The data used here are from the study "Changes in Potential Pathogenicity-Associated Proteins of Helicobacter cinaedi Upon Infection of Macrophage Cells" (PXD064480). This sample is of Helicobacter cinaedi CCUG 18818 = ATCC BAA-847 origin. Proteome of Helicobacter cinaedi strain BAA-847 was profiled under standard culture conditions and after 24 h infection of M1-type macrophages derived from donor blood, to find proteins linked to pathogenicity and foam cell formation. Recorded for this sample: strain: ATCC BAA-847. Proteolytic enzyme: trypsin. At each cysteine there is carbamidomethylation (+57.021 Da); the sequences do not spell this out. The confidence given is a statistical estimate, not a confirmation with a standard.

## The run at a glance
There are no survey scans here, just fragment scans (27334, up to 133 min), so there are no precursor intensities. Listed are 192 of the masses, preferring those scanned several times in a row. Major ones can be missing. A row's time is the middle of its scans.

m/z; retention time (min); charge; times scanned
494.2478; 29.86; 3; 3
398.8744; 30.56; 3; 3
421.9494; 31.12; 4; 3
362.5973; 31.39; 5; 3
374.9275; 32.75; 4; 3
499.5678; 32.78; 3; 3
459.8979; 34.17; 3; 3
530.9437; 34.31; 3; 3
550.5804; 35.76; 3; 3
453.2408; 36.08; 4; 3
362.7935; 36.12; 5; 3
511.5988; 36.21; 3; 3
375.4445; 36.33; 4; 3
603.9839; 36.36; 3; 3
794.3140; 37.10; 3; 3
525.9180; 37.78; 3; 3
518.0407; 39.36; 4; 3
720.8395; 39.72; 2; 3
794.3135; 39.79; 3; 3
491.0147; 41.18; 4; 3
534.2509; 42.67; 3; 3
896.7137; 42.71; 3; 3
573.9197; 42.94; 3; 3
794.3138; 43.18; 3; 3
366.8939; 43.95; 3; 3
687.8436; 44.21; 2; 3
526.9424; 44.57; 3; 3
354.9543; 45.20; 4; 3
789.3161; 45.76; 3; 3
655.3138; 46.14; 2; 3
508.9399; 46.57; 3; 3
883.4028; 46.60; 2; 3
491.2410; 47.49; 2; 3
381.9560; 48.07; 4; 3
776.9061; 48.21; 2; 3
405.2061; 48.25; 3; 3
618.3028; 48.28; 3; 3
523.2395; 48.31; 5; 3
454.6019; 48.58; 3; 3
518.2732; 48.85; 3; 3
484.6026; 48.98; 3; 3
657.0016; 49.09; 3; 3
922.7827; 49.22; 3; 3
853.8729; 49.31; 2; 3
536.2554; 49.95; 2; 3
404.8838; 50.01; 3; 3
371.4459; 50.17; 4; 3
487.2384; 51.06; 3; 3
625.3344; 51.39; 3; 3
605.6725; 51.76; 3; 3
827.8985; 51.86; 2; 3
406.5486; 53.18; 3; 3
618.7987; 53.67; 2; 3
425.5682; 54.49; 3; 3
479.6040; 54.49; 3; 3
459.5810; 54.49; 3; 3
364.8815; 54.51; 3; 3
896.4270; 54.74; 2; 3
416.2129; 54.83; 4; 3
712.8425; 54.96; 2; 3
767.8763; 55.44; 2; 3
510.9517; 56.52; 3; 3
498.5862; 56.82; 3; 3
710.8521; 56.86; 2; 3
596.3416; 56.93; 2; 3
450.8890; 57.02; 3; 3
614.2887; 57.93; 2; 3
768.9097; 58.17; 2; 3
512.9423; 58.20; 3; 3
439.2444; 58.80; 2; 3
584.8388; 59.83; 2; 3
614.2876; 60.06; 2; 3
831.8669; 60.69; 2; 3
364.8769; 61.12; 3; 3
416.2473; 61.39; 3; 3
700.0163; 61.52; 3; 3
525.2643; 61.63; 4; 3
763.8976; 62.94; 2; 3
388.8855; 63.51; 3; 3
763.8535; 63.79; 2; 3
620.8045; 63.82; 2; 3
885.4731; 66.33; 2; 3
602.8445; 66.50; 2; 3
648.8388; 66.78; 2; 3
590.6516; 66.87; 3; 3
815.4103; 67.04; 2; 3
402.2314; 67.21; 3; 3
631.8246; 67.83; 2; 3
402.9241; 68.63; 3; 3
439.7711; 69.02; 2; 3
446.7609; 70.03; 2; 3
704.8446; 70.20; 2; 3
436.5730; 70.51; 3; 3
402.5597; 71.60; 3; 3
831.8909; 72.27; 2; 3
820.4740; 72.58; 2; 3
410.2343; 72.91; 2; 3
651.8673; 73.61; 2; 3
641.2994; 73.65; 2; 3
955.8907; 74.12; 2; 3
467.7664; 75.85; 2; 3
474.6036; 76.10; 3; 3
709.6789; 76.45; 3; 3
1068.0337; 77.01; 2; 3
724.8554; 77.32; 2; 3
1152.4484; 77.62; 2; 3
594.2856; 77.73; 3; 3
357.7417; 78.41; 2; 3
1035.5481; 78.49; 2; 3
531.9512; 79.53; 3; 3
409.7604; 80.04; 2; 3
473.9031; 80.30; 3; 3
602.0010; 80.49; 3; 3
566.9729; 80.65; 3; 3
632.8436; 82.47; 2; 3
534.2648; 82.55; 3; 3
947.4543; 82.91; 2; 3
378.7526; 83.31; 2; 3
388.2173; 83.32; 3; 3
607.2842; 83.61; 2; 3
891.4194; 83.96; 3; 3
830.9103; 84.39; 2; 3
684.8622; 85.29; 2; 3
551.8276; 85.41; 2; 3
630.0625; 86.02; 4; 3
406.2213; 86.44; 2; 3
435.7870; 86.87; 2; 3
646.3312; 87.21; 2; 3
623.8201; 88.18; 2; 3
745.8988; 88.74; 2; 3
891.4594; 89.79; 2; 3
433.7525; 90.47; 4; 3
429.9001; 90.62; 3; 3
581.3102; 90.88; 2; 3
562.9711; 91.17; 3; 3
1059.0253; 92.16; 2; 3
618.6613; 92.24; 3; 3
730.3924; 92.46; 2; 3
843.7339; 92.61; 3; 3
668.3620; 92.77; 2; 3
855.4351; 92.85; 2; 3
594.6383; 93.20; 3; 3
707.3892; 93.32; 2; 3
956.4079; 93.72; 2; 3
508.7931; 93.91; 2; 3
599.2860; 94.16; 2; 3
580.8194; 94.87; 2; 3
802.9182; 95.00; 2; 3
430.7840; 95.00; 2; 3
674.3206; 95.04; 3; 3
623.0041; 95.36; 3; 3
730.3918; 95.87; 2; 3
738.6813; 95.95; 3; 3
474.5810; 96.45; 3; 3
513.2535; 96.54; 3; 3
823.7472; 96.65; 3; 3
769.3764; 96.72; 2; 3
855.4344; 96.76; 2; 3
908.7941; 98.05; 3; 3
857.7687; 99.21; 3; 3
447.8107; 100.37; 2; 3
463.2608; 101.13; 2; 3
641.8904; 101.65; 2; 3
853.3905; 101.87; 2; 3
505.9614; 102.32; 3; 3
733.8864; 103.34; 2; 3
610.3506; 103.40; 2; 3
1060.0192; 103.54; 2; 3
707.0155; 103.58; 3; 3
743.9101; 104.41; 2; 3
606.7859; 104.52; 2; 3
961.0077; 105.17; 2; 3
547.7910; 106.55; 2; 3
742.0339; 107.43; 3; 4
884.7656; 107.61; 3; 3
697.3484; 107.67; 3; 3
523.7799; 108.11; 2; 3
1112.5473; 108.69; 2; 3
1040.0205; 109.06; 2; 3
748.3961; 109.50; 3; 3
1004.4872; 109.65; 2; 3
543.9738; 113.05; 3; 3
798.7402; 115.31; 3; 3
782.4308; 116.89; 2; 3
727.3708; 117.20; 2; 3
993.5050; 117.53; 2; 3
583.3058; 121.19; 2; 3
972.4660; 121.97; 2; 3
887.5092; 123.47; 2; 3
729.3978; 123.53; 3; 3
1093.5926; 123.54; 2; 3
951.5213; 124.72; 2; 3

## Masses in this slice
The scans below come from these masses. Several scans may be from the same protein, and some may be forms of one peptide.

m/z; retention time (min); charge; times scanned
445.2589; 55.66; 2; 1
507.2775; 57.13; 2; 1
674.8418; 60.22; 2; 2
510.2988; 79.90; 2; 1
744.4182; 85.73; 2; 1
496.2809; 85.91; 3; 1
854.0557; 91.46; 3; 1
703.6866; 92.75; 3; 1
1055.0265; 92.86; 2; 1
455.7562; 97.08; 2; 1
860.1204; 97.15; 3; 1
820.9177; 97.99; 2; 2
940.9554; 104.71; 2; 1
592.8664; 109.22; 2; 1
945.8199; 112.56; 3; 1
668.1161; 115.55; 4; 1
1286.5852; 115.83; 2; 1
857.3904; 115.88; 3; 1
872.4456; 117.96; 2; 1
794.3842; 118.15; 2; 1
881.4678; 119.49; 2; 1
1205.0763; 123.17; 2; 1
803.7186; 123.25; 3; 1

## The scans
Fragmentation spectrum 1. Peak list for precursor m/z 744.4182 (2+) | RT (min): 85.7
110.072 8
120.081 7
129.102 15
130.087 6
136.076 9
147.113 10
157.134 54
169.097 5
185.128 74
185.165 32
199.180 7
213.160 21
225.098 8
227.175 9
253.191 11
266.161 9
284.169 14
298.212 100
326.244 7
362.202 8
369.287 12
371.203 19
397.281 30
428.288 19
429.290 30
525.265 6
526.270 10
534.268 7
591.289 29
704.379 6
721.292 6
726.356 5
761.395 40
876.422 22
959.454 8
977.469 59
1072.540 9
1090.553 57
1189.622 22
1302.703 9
First choice: AILVITDGIGYSHK via the M+1 peak
Chance of being right: 0.99
Source protein: 2,3-bisphosphoglycerate-independent phosphoglycerate mutase (pgm, A0AAI8ML36)
Peaks accounted for:
* 298.212 = b_3
* 185.128 = b_2
* 977.469 = y_9
* 1090.553 = y_10
* 157.134 = a_2
* 761.395 = y_7
* 185.165 = internal LV-CO
* 397.281 = b_4
* 591.289 = y_5
* 1189.622 = y_11
* 876.422 = y_8
* 213.160 = internal LV
* 371.203 = y_3
* 129.102 = y_1-H2O
* 284.169 = y_2
* 369.287 = a_4
* 147.113 = y_1
* 227.175 = internal IL
* 266.161 = y_2-H2O
* 1302.703 = y_12
* 136.076 = imm(Y)
* 1072.540 = y_10-H2O
* 959.454 = y_9-H2O
* 110.072 = imm(H)
* 225.098 = internal SH
* 534.268 = y_4
* 199.180 = internal IL-CO
* 326.244 = internal ILV
* 704.379 = y_6
* 130.087 = y_1-NH3

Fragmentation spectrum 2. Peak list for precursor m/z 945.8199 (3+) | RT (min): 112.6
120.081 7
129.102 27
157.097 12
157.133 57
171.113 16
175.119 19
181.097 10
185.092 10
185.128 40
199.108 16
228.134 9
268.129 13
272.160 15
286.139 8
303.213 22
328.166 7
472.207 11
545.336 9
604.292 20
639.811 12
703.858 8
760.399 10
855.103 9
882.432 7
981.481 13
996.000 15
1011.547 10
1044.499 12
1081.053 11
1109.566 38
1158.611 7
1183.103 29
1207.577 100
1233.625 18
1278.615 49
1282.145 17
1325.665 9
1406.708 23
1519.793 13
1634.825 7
First choice: none found

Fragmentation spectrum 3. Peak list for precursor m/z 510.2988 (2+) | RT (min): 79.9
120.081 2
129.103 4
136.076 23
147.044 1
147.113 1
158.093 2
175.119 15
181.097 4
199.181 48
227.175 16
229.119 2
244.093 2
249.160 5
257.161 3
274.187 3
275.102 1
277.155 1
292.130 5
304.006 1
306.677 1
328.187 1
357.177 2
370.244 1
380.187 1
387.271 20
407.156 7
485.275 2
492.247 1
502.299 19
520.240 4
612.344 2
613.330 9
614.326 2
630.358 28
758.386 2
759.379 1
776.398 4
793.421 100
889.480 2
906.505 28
First choice: ILYQDLVR
Chance of being right: 0.99
Source protein: 2,3-bisphosphoglycerate-independent phosphoglycerate mutase (pgm, A0AAI8ML36)
Peaks accounted for:
* 793.421 = y_6
* 199.181 = a_2
* 906.505 = y_7
* 630.358 = y_5
* 136.076 = imm(Y)
* 387.271 = y_3
* 502.299 = y_4
* 227.175 = b_2
* 175.119 = y_1
* 613.330 = y_5-NH3
* 407.156 = internal YQD
* 249.160 = internal LY-CO
* 292.130 = internal YQ
* 776.398 = y_6-NH3
* 520.240 = internal LYQD
* 274.187 = y_2
* 257.161 = y_2-NH3
* 357.177 = internal QDL
* 485.275 = y_4-NH3
* 612.344 = y_5-H2O
* 229.119 = internal DL
* 244.093 = internal QD
* 158.093 = y_1-NH3
* 889.480 = y_7-NH3
* 328.187 = internal DLV
* 277.155 = internal LY
* 370.244 = y_3-NH3
* 306.677 = y_5-H2O 2+

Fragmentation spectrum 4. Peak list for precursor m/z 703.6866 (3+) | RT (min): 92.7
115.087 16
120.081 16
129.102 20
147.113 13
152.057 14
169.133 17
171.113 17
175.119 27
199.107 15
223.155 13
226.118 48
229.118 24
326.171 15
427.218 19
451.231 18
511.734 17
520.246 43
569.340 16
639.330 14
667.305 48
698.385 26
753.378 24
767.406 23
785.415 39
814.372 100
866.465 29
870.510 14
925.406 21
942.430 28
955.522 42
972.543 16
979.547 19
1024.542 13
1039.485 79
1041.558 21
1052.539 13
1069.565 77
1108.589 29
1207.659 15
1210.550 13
First choice: AREIVESLGNPQFSEFER via the M+1 peak
Chance of being right: 0.99
Source protein: 2,3-bisphosphoglycerate-independent phosphoglycerate mutase (pgm, A0AAI8ML36)
Peaks accounted for:
* 814.372 = y_6
* 1039.485 = y_8
* 1069.565 = b_10
* 667.305 = y_5
* 226.118 = y_3 2+
* 520.246 = y_8 2+
* 955.522 = b_9
* 785.415 = b_7
* 942.430 = y_7
* 175.119 = y_1
* 698.385 = b_6
* 229.118 = internal VE
* 767.406 = b_7-H2O
* 925.406 = y_7-NH3
* 451.231 = y_3
* 171.113 = internal LG
* 511.734 = y_8-NH3 2+
* 569.340 = b_5
* 120.081 = imm(F)
* 639.330 = b_12-NH3 2+
* 1210.550 = y_10
* 1052.539 = b_10-NH3

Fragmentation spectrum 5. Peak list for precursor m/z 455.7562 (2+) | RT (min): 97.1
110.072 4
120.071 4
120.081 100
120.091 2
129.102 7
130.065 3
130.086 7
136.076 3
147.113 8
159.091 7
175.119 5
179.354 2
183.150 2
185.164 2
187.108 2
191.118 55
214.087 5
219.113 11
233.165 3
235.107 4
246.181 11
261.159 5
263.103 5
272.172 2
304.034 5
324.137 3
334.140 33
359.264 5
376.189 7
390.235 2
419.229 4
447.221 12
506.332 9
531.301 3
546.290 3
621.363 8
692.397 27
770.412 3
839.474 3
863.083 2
First choice: AFADFLVK
Chance of being right: 0.99
Source protein: Probable dual-specificity RNA methyltransferase RlmN (rlmN, A0AAI8MQ00)
Peaks accounted for:
* 120.081 = imm(F)
* 191.118 = a_2
* 334.140 = internal FAD
* 692.397 = y_6
* 447.221 = internal ADFL
* 246.181 = y_2
* 219.113 = b_2
* 506.332 = y_4
* 147.113 = y_1
* 621.363 = y_5
* 130.086 = y_1-NH3
* 376.189 = internal DFL
* 129.102 = y_1-H2O
* 261.159 = internal FL
* 263.103 = internal DF
* 359.264 = y_3
* 235.107 = internal DF-CO
* 839.474 = y_7
* 233.165 = internal FL-CO

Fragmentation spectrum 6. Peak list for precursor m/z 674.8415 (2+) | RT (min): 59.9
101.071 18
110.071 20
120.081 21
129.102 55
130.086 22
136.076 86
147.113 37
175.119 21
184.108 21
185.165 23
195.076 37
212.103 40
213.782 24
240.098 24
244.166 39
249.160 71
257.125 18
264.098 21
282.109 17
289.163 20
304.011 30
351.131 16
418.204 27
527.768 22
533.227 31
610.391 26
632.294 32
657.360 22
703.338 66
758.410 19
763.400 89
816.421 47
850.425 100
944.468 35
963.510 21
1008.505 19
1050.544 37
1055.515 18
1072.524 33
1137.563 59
First choice: NPSSISPQEYVK
Chance of being right: 0.99
Source protein: 2,3-bisphosphoglycerate-independent phosphoglycerate mutase (pgm, A0AAI8ML36)
Peaks accounted for:
* 850.425 = y_7
* 763.400 = y_6
* 136.076 = imm(Y)
* 1137.563 = y_10
* 129.102 = y_1-H2O
* 212.103 = b_2
* 1050.544 = y_9
* 195.076 = b_2-NH3
* 147.113 = y_1
* 130.086 = y_1-NH3
* 963.510 = y_8
* 184.108 = a_2
* 101.071 = imm(Q)
* 282.109 = b_3-NH3

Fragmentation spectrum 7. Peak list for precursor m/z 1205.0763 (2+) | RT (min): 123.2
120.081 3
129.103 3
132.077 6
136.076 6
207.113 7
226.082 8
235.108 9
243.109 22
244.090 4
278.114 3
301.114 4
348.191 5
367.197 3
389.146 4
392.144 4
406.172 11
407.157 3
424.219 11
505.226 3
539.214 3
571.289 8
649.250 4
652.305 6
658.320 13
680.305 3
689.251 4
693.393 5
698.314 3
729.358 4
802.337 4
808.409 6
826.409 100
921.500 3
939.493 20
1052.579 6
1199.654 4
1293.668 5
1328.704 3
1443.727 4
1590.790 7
First choice: NQYNEGIFDEFIIPASFGGYK
Chance of being right: 0.99
Source protein: 2,3-bisphosphoglycerate-independent phosphoglycerate mutase (pgm, A0AAI8ML36)
Peaks accounted for:
* 826.409 = y_8
* 243.109 = b_2
* 939.493 = y_9
* 658.320 = y_6
* 424.219 = y_4
* 406.172 = b_3
* 235.108 = internal SF
* 226.082 = b_2-NH3
* 571.289 = y_5
* 1590.790 = y_14
* 207.113 = internal SF-CO
* 136.076 = imm(Y)
* 1052.579 = y_10
* 689.251 = b_6-NH3
* 802.337 = b_7-NH3
* 1443.727 = y_13
* 392.144 = internal FDE
* 301.114 = internal NEG
* 389.146 = b_3-NH3
* 729.358 = y_7
* 1199.654 = y_11
* 539.214 = internal FDEF
* 278.114 = internal YN
* 407.157 = internal YNE
* 120.081 = imm(F)
* 367.197 = y_3
* 129.103 = y_1-H2O
* 505.226 = internal IFDE

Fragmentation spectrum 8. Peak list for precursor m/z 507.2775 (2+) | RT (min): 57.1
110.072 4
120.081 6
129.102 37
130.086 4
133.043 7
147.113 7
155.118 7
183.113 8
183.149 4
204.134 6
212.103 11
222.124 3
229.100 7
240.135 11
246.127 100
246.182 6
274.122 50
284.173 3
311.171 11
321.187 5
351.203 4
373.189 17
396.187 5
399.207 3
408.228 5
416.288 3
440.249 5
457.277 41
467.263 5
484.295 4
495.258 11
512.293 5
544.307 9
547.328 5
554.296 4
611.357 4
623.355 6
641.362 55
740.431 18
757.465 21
First choice: CLVPSPNVK
Chance of being right: 0.99
Source protein: 2,3-bisphosphoglycerate-independent phosphoglycerate mutase (pgm, A0AAI8ML36)
Peaks accounted for:
* 246.127 = a_2
* 641.362 = y_6
* 274.122 = b_2
* 457.277 = y_4
* 129.102 = y_1-H2O
* 740.431 = y_7
* 373.189 = b_3
* 311.171 = internal PNV
* 212.103 = internal PN
* 495.258 = internal PSPNV
* 544.307 = y_5
* 147.113 = y_1
* 133.043 = a_1
* 623.355 = y_6-H2O
* 246.182 = y_2
* 396.187 = internal PSPN
* 321.187 = y_6 2+
* 440.249 = y_4-NH3
* 130.086 = y_1-NH3

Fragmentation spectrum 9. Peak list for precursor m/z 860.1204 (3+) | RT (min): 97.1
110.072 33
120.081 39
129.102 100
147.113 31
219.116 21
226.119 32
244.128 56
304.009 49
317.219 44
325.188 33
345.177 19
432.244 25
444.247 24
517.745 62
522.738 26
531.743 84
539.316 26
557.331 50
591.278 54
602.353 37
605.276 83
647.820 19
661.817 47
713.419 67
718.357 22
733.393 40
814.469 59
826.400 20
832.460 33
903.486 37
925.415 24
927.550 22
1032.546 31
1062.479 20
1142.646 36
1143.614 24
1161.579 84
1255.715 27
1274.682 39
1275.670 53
First choice: AMQEHLQSHFIISQITPVQIEK via the M+1 peak
Chance of being right: 0.90
Source protein: Probable dual-specificity RNA methyltransferase RlmN (rlmN, A0AAI8MQ00)
Peaks accounted for:
* 129.102 = y_1-H2O
* 531.743 = b_9 2+
* 605.276 = b_10 2+
* 713.419 = y_6
* 814.469 = y_7
* 661.817 = b_11 2+
* 120.081 = imm(F)
* 1142.646 = y_10
* 325.188 = internal PVQ
* 110.072 = imm(H)
* 147.113 = y_1
* 1255.715 = y_11
* 522.738 = b_9-H2O 2+
* 925.415 = b_8
* 927.550 = y_8
* 718.357 = b_12 2+
* 1062.479 = b_9

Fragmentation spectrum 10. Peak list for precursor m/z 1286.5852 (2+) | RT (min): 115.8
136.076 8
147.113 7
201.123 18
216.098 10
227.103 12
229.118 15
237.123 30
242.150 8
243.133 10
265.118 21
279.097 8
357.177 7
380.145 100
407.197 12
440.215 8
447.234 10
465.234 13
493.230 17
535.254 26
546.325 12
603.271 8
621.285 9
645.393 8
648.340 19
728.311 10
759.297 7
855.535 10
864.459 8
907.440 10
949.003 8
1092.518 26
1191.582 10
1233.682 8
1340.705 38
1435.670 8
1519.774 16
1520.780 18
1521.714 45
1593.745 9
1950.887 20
First choice: TYDLQPEMSAN[+0.9840]EVGQCVLGAMEK via the M+1 peak
Chance of being right: 0.70
Not ruled out: TYDLQPEMSANEVGQCVLGAMEK via the M+2 peak [0.20]
A deamidated peptide is hard to tell from a heavier isotope of the unmodified one.
Source protein: 2,3-bisphosphoglycerate-independent phosphoglycerate mutase (pgm, A0AAI8ML36)
Fragments explained for the first candidate:
* 380.145 = b_3
* 237.123 = a_2
* 1092.518 = y_10
* 535.254 = y_5
* 265.118 = b_2
* 1950.887 = y_18
* 648.340 = y_6
* 201.123 = internal DL-CO
* 493.230 = b_4
* 229.118 = internal DL
* 465.234 = a_4
* 227.103 = internal PE
* 407.197 = y_3
* 1191.582 = y_11
* 907.440 = y_8
* 1593.745 = y_15
* 621.285 = b_5
* 603.271 = b_5-H2O
* 242.150 = internal LQ
* 136.076 = imm(Y)
* 279.097 = internal YD
* 1435.670 = y_13
* 357.177 = internal DLQ
* 147.113 = y_1

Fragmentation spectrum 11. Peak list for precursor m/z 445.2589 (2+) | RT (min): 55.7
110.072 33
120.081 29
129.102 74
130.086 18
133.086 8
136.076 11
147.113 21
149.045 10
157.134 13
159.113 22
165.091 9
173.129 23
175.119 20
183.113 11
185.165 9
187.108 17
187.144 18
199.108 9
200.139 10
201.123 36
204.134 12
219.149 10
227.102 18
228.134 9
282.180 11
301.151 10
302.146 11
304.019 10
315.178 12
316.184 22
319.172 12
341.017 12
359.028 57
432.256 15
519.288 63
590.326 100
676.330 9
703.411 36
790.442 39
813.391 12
First choice: VSIASISGR
Chance of being right: 0.99
Source protein: 2,3-bisphosphoglycerate-independent phosphoglycerate mutase (pgm, A0AAI8ML36)
Peaks accounted for:
* 590.326 = y_6
* 519.288 = y_5
* 790.442 = y_8
* 703.411 = y_7
* 159.113 = a_2
* 175.119 = y_1
* 187.108 = b_2
* 432.256 = y_4
* 319.172 = y_3
* 302.146 = y_3-NH3
* 282.180 = b_3-H2O

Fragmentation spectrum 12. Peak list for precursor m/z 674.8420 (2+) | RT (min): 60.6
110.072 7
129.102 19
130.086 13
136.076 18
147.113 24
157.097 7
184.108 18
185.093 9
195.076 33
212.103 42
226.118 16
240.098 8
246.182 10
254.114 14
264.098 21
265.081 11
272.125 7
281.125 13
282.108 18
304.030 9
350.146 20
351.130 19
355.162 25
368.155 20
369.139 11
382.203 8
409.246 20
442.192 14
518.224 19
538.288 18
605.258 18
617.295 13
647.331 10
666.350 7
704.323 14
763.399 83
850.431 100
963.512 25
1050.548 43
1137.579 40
The same precursor as scan 6. Shared peaks include that scan's b_2, y_1, y_6, y_7, y_8, y_9 and y_10.
First choice: NPSSISPQEYVK
Chance of being right: 0.99
Source protein: 2,3-bisphosphoglycerate-independent phosphoglycerate mutase (pgm, A0AAI8ML36)
Peaks accounted for:
* 850.431 = y_7
* 763.399 = y_6
* 1050.548 = y_9
* 212.103 = b_2
* 1137.579 = y_10
* 195.076 = b_2-NH3
* 963.512 = y_8
* 355.162 = internal PQE
* 147.113 = y_1
* 368.155 = b_4-H2O
* 409.246 = y_3
* 129.102 = y_1-H2O
* 518.224 = internal PQEY
* 184.108 = a_2
* 136.076 = imm(Y)
* 282.108 = b_3-NH3
* 538.288 = y_4
* 226.118 = internal PQ
* 254.114 = internal PSS-H2O
* 442.192 = internal SPQE
* 617.295 = internal PQEYV
* 130.086 = y_1-NH3
* 281.125 = b_3-H2O
* 369.139 = b_4-NH3
* 246.182 = y_2
* 185.093 = internal PS
* 382.203 = y_6 2+
* 666.350 = y_5
* 157.097 = internal PS-CO
* 272.125 = internal PSS

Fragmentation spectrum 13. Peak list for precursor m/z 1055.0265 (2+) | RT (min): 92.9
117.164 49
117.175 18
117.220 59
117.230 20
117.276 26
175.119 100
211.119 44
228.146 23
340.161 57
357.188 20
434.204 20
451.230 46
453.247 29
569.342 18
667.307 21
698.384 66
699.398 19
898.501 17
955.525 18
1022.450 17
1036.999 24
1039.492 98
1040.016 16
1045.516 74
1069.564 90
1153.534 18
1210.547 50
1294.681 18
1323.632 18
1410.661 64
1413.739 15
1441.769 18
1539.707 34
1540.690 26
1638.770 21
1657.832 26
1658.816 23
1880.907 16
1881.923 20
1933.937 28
First choice: AREIVESLGNPQFSEFER via the M+1 peak
Chance of being right: 0.99
Source protein: 2,3-bisphosphoglycerate-independent phosphoglycerate mutase (pgm, A0AAI8ML36)
Peaks accounted for:
* 175.119 = y_1
* 1039.492 = y_8
* 1069.564 = b_10
* 1045.516 = precursor-H2O 2+
* 698.384 = b_6
* 1410.661 = y_12
* 340.161 = b_3-NH3
* 1210.547 = y_10
* 451.230 = y_3
* 211.119 = b_2-NH3
* 1539.707 = y_13
* 453.247 = b_4-NH3
* 1933.937 = b_17
* 1657.832 = b_15
* 228.146 = b_2
* 667.307 = y_5
* 1638.770 = y_14
* 1881.923 = y_16 13C
* 357.188 = b_3
* 434.204 = y_3-NH3
* 1294.681 = b_12
* 1323.632 = y_11
* 1153.534 = y_9
* 955.525 = b_9
* 1441.769 = b_13
* 569.342 = b_5
* 1022.450 = y_8-NH3
* 898.501 = b_8
* 1880.907 = y_16

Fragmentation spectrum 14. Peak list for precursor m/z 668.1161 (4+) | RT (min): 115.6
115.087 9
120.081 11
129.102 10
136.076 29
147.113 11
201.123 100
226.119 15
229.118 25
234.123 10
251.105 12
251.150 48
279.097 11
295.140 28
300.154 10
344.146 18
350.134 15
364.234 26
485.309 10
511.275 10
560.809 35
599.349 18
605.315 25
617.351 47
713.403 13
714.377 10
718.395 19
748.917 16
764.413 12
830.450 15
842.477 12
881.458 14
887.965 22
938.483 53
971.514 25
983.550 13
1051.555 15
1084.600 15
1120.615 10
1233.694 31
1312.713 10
First choice: LHLITDGRDVLPQSALGYLSEIEK via the M+2 peak
Chance of being right: 0.90
Source protein: 2,3-bisphosphoglycerate-independent phosphoglycerate mutase (pgm, A0AAI8ML36)
Peaks accounted for:
* 201.123 = internal LS
* 938.483 = y_8
* 251.150 = b_2
* 617.351 = b_11 2+
* 560.809 = b_10 2+
* 1233.694 = b_11
* 136.076 = imm(Y)
* 364.234 = b_3
* 605.315 = y_5
* 718.395 = y_6
* 226.119 = internal PQ
* 881.458 = y_7
* 764.413 = b_14-H2O 2+
* 147.113 = y_1
* 1120.615 = b_10
* 511.275 = b_9 2+
* 129.102 = y_1-H2O

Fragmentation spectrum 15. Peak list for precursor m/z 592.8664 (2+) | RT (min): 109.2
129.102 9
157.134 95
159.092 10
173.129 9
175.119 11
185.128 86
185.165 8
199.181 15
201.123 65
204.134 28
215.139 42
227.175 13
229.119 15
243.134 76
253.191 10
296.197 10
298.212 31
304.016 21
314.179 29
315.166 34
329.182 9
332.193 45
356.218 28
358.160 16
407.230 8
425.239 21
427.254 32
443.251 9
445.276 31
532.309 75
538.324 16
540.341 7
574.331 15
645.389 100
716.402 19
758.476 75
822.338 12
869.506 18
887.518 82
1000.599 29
First choice: ALIEILSIQGK
Chance of being right: 0.99
Source protein: 2,3-bisphosphoglycerate-independent phosphoglycerate mutase (pgm, A0AAI8ML36)
Peaks accounted for:
* 645.389 = y_6
* 157.134 = a_2
* 185.128 = b_2
* 887.518 = y_8
* 243.134 = internal IE
* 758.476 = y_7
* 532.309 = y_5
* 201.123 = internal LS
* 332.193 = y_3
* 215.139 = internal IE-CO
* 315.166 = y_3-NH3
* 427.254 = b_4
* 298.212 = b_3
* 445.276 = y_4
* 314.179 = y_3-H2O
* 1000.599 = y_9
* 204.134 = y_2
* 356.218 = internal LIE
* 869.506 = y_8-H2O
* 199.181 = internal LI-CO
* 227.175 = internal LI
* 173.129 = internal LS-CO
* 129.102 = y_1-H2O
* 443.251 = internal EILS
* 329.182 = internal SIQ
* 540.341 = b_5

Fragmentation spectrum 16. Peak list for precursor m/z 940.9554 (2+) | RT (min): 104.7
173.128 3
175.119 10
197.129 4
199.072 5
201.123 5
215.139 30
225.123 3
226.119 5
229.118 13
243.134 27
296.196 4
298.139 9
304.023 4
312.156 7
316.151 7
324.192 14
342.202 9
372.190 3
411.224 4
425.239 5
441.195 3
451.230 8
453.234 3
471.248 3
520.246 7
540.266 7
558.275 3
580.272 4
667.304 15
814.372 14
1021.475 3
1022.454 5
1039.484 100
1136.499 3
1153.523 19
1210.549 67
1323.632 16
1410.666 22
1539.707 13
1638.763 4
First choice: EIVESLGNPQFSEFER
Chance of being right: 0.99
Source protein: 2,3-bisphosphoglycerate-independent phosphoglycerate mutase (pgm, A0AAI8ML36)
Peaks accounted for:
* 1039.484 = y_8
* 1210.549 = y_10
* 215.139 = a_2
* 243.134 = b_2
* 1410.666 = y_12
* 1153.523 = y_9
* 1323.632 = y_11
* 667.304 = y_5
* 324.192 = b_3-H2O
* 814.372 = y_6
* 229.118 = internal VE
* 1539.707 = y_13
* 175.119 = y_1
* 342.202 = b_3
* 298.139 = internal VES-H2O
* 451.230 = y_3
* 540.266 = b_5-H2O
* 316.151 = internal VES
* 520.246 = y_8 2+
* 201.123 = internal SL
* 1022.454 = y_8-NH3
* 226.119 = internal PQ
* 580.272 = y_4
* 1638.763 = y_14
* 225.123 = b_2-H2O
* 173.128 = internal SL-CO
* 1021.475 = y_8-H2O
* 558.275 = b_5
* 471.248 = b_4
* 453.234 = b_4-H2O
* 372.190 = internal SLGN
* 1136.499 = y_9-NH3

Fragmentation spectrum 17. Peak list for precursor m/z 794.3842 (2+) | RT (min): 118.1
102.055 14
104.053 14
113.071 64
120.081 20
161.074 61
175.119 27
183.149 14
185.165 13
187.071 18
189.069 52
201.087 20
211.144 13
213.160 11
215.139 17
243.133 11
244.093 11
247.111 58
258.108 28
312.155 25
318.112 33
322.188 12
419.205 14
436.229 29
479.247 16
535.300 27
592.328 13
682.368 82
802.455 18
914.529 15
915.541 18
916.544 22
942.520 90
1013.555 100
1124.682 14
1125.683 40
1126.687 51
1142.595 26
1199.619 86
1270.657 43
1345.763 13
First choice: GMEAGEAFIFVNFR
Chance of being right: 0.99
Source protein: 2,3-bisphosphoglycerate-independent phosphoglycerate mutase (pgm, A0AAI8ML36)
Peaks accounted for:
* 1013.555 = y_8
* 942.520 = y_7
* 1199.619 = y_10
* 682.368 = y_5
* 161.074 = a_2
* 189.069 = b_2
* 1270.657 = y_11
* 318.112 = b_3
* 436.229 = y_3
* 258.108 = internal EAG
* 175.119 = y_1
* 535.300 = y_4
* 1142.595 = y_9
* 201.087 = internal EA
* 120.081 = imm(F)
* 187.071 = internal GE
* 104.053 = imm(M)
* 419.205 = y_3-NH3
* 102.055 = imm(E)
* 322.188 = y_2

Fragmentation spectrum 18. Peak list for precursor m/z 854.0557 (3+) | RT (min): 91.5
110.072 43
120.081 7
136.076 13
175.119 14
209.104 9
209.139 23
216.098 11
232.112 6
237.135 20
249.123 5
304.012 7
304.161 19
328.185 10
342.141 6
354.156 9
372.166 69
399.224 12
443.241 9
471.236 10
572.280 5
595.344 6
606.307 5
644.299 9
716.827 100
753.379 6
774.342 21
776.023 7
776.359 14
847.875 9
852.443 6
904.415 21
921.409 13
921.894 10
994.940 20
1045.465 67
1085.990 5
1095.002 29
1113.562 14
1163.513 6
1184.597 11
First choice: YAHVTFFFN[+0.9840]GGREEPYPNEER
Chance of being right: 0.99
Source protein: 2,3-bisphosphoglycerate-independent phosphoglycerate mutase (pgm, A0AAI8ML36)
Peaks accounted for:
* 716.827 = y_12 2+
* 372.166 = b_3
* 1045.465 = y_17 2+
* 110.072 = imm(H)
* 1095.002 = y_18 2+
* 209.139 = internal HV-CO
* 774.342 = y_13 2+
* 904.415 = y_7
* 994.940 = y_16 2+
* 237.135 = internal HV
* 304.161 = y_2
* 776.359 = y_19 3+ 13C
* 175.119 = y_1
* 136.076 = imm(Y)
* 921.409 = y_15 2+
* 471.236 = b_4
* 209.104 = internal AH
* 847.875 = y_14 2+
* 644.299 = y_5
* 354.156 = b_3-H2O
* 443.241 = a_4
* 776.023 = y_19 3+
* 120.081 = imm(F)
* 572.280 = b_5
* 249.123 = internal TF
* 1085.990 = y_18-H2O 2+

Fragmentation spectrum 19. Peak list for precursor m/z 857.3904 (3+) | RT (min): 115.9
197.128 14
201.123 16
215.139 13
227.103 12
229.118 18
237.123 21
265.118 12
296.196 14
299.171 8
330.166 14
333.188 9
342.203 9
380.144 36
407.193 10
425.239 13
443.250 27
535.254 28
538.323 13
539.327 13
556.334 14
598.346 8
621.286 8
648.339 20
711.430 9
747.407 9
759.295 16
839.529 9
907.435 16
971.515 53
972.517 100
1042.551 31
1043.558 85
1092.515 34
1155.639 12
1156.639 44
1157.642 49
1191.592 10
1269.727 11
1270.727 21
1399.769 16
First choice: TYDLQPEMSANEVGQCVLGAMEK
Chance of being right: 0.90
Source protein: 2,3-bisphosphoglycerate-independent phosphoglycerate mutase (pgm, A0AAI8ML36)
Peaks accounted for:
* 380.144 = b_3
* 1092.515 = y_10
* 535.254 = y_5
* 237.123 = a_2
* 648.339 = y_6
* 907.435 = y_8
* 265.118 = b_2
* 1191.592 = y_11
* 407.193 = y_3
* 747.407 = y_7
* 621.286 = b_5
Probably co-isolated: ITVELIAPVALEEGTR/2 at m/z 855.99, with b_2 215.139, y_3 333.188, b_4 443.250, b_5 556.334, y_9 971.515, y_10 1042.551, y_11 1155.639

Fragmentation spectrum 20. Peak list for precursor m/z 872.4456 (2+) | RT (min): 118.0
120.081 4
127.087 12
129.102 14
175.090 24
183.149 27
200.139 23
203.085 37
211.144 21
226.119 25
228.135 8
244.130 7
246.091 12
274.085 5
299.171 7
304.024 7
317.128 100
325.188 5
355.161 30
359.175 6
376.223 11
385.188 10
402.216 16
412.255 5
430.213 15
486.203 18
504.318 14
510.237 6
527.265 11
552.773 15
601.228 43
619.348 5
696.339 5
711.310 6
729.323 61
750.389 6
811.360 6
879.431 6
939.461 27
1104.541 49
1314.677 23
First choice: AMNLPIPQEMDKPLF
Chance of being right: 0.99
Source protein: 2,3-bisphosphoglycerate-independent phosphoglycerate mutase (pgm, A0AAI8ML36)
Peaks accounted for:
* 317.128 = b_3
* 729.323 = internal PQEMDK
* 1104.541 = y_9
* 601.228 = internal PQEMD
* 203.085 = b_2
* 355.161 = internal PQE
* 183.149 = internal LP-CO
* 226.119 = internal PQ
* 175.090 = a_2
* 200.139 = internal NL-CO
* 1314.677 = y_11
* 211.144 = internal LP
* 486.203 = internal PQEM
* 402.216 = a_4
* 552.773 = y_9 2+
* 430.213 = b_4
* 504.318 = y_4
* 246.091 = internal MN
* 376.223 = y_3
* 527.265 = b_5
* 228.135 = internal NL
* 244.130 = internal DK
* 879.431 = y_7
* 510.237 = b_5-NH3
* 750.389 = y_6
* 359.175 = internal MNL
* 696.339 = internal PIPQEM
* 619.348 = y_5
* 325.188 = internal NLP
* 120.081 = imm(F)

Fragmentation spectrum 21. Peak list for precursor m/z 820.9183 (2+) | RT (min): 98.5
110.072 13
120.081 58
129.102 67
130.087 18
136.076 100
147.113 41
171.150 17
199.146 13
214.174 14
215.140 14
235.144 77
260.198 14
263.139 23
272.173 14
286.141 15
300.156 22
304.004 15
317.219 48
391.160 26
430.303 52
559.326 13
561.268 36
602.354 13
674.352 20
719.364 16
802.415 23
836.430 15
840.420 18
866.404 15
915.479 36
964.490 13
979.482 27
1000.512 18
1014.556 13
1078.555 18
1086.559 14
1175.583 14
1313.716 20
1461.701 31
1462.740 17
First choice: unassigned

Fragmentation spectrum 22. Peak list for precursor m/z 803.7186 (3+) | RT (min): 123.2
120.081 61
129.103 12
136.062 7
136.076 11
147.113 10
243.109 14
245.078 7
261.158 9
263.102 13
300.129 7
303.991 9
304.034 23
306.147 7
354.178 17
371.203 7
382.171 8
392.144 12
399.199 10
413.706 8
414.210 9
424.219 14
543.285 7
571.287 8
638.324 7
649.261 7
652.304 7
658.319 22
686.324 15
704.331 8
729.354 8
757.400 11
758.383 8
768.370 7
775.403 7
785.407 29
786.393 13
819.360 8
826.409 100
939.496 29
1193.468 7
Same neutral mass as scan 7, at another charge and at about the same time. Shared peaks include scan 7's b_2, y_4, y_5, y_6, y_7, y_8 and y_9.
First choice: NQYNEGIFDEFIIPASFGGYK
Chance of being right: 0.99
Source protein: 2,3-bisphosphoglycerate-independent phosphoglycerate mutase (pgm, A0AAI8ML36)
Peaks accounted for:
* 826.409 = y_8
* 120.081 = imm(F)
* 939.496 = y_9
* 658.319 = y_6
* 243.109 = b_2
* 424.219 = y_4
* 263.102 = internal FD
* 392.144 = internal FDE
* 129.103 = y_1-H2O
* 136.076 = imm(Y)
* 147.113 = y_1
* 261.158 = internal IF
* 729.354 = y_7
* 819.360 = b_7
* 413.706 = y_8 2+
* 571.287 = y_5
* 1193.468 = b_10-NH3
* 245.078 = internal DE
* 649.261 = b_5
* 306.147 = internal ASF

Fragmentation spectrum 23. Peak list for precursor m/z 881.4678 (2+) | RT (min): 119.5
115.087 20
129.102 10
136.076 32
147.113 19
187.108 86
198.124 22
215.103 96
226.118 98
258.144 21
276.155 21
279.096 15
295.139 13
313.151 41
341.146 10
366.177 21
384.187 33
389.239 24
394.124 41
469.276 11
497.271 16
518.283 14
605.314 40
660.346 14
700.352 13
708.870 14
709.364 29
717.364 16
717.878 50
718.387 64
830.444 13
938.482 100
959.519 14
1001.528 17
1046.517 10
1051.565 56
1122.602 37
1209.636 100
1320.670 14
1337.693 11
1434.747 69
First choice: DVLPQSALGYLSEIEK
Chance of being right: 0.99
Source protein: 2,3-bisphosphoglycerate-independent phosphoglycerate mutase (pgm, A0AAI8ML36)
Peaks accounted for:
* 938.482 = y_8
* 1209.636 = y_11
* 226.118 = internal PQ
* 215.103 = b_2
* 187.108 = a_2
* 1434.747 = y_13
* 1051.565 = y_9
* 717.878 = y_13 2+
* 313.151 = internal PQS
* 605.314 = y_5
* 1122.602 = y_10
* 384.187 = internal PQSA
* 136.076 = imm(Y)
* 709.364 = y_13-NH3 2+
* 389.239 = y_3
* 198.124 = internal PQ-CO
* 258.144 = y_2-H2O
* 276.155 = y_2
* 147.113 = y_1
* 497.271 = internal PQSAL
* 518.283 = y_4
* 660.346 = y_12-H2O 2+
* 1320.670 = y_12-NH3
* 708.870 = y_13-H2O 2+
* 295.139 = internal PQS-H2O
* 1337.693 = y_12
* 129.102 = y_1-H2O

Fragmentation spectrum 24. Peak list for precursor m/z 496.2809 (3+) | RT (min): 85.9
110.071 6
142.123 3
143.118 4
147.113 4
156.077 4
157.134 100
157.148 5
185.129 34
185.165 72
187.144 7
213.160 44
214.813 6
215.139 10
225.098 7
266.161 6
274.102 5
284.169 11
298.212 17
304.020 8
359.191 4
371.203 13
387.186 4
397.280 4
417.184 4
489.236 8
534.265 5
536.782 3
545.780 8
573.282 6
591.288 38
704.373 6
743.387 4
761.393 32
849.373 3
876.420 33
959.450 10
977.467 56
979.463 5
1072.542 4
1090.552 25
First choice: AILVITDGIGYSHK
Chance of being right: 0.99
Source protein: 2,3-bisphosphoglycerate-independent phosphoglycerate mutase (pgm, A0AAI8ML36)
Peaks accounted for:
* 157.134 = a_2
* 185.165 = internal LV-CO
* 977.467 = y_9
* 213.160 = internal LV
* 591.288 = y_5
* 185.129 = b_2
* 876.420 = y_8
* 761.393 = y_7
* 1090.552 = y_10
* 298.212 = b_3
* 371.203 = y_3
* 284.169 = y_2
* 215.139 = internal IT
* 959.450 = y_9-H2O
* 489.236 = y_9 2+
* 545.780 = y_10 2+
* 187.144 = internal IT-CO
* 225.098 = internal SH
* 704.373 = y_6
* 110.071 = imm(H)
* 266.161 = y_2-H2O
* 573.282 = y_5-H2O
* 274.102 = internal TDG
* 534.265 = y_4
* 1072.542 = y_10-H2O
* 387.186 = internal ITDG
* 743.387 = y_7-H2O
* 397.280 = b_4
* 147.113 = y_1

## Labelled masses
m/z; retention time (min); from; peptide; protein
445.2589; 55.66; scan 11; VSIASISGR; pgm
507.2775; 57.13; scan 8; CLVPSPNVK; pgm
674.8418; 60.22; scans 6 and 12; NPSSISPQEYVK; pgm
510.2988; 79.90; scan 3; ILYQDLVR; pgm
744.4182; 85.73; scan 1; AILVITDGIGYSHK via the M+1 peak; pgm
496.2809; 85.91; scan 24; AILVITDGIGYSHK; pgm
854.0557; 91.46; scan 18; YAHVTFFFN[+0.9840]GGREEPYPNEER; pgm
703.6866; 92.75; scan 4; AREIVESLGNPQFSEFER via the M+1 peak; pgm
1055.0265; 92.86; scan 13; AREIVESLGNPQFSEFER via the M+1 peak; pgm
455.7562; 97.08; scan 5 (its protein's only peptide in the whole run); AFADFLVK; rlmN (rests on one peptide)
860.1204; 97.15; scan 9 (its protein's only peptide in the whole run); AMQEHLQSHFIISQITPVQIEK via the M+1 peak; rlmN (rests on one peptide)
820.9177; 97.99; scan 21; not assigned; -
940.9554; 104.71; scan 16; EIVESLGNPQFSEFER; pgm
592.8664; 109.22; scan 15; ALIEILSIQGK; pgm
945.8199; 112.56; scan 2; not assigned; -
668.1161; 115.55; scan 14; LHLITDGRDVLPQSALGYLSEIEK via the M+2 peak; pgm
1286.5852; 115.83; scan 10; TYDLQPEMSAN[+0.9840]EVGQCVLGAMEK via the M+1 peak (uncertain); pgm
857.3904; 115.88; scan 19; TYDLQPEMSANEVGQCVLGAMEK; pgm
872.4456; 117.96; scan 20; AMNLPIPQEMDKPLF; pgm
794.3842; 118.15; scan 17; GMEAGEAFIFVNFR; pgm
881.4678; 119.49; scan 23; DVLPQSALGYLSEIEK; pgm
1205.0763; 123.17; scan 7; NQYNEGIFDEFIIPASFGGYK; pgm
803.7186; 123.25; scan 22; NQYNEGIFDEFIIPASFGGYK; pgm

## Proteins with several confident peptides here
- Scans 1, 3, 4, 6, 7, 8, 10, 11, 12, 13, 14, 15, 16, 17, 18, 19, 20, 22, 23 and 24: 15 peptides of 2,3-bisphosphoglycerate-independent phosphoglycerate mutase (pgm, A0AAI8ML36). These scans cover residues 3-16, 71-78, 124-134, 138-161, 167-175, 200-246, 250-267, 319-371 and 475-489 of its 489 residues.
- Scans 5 and 9: 2 peptides of Probable dual-specificity RNA methyltransferase RlmN (rlmN, A0AAI8MQ00). These scans cover residues 52-73 and 323-330 of its 372 residues.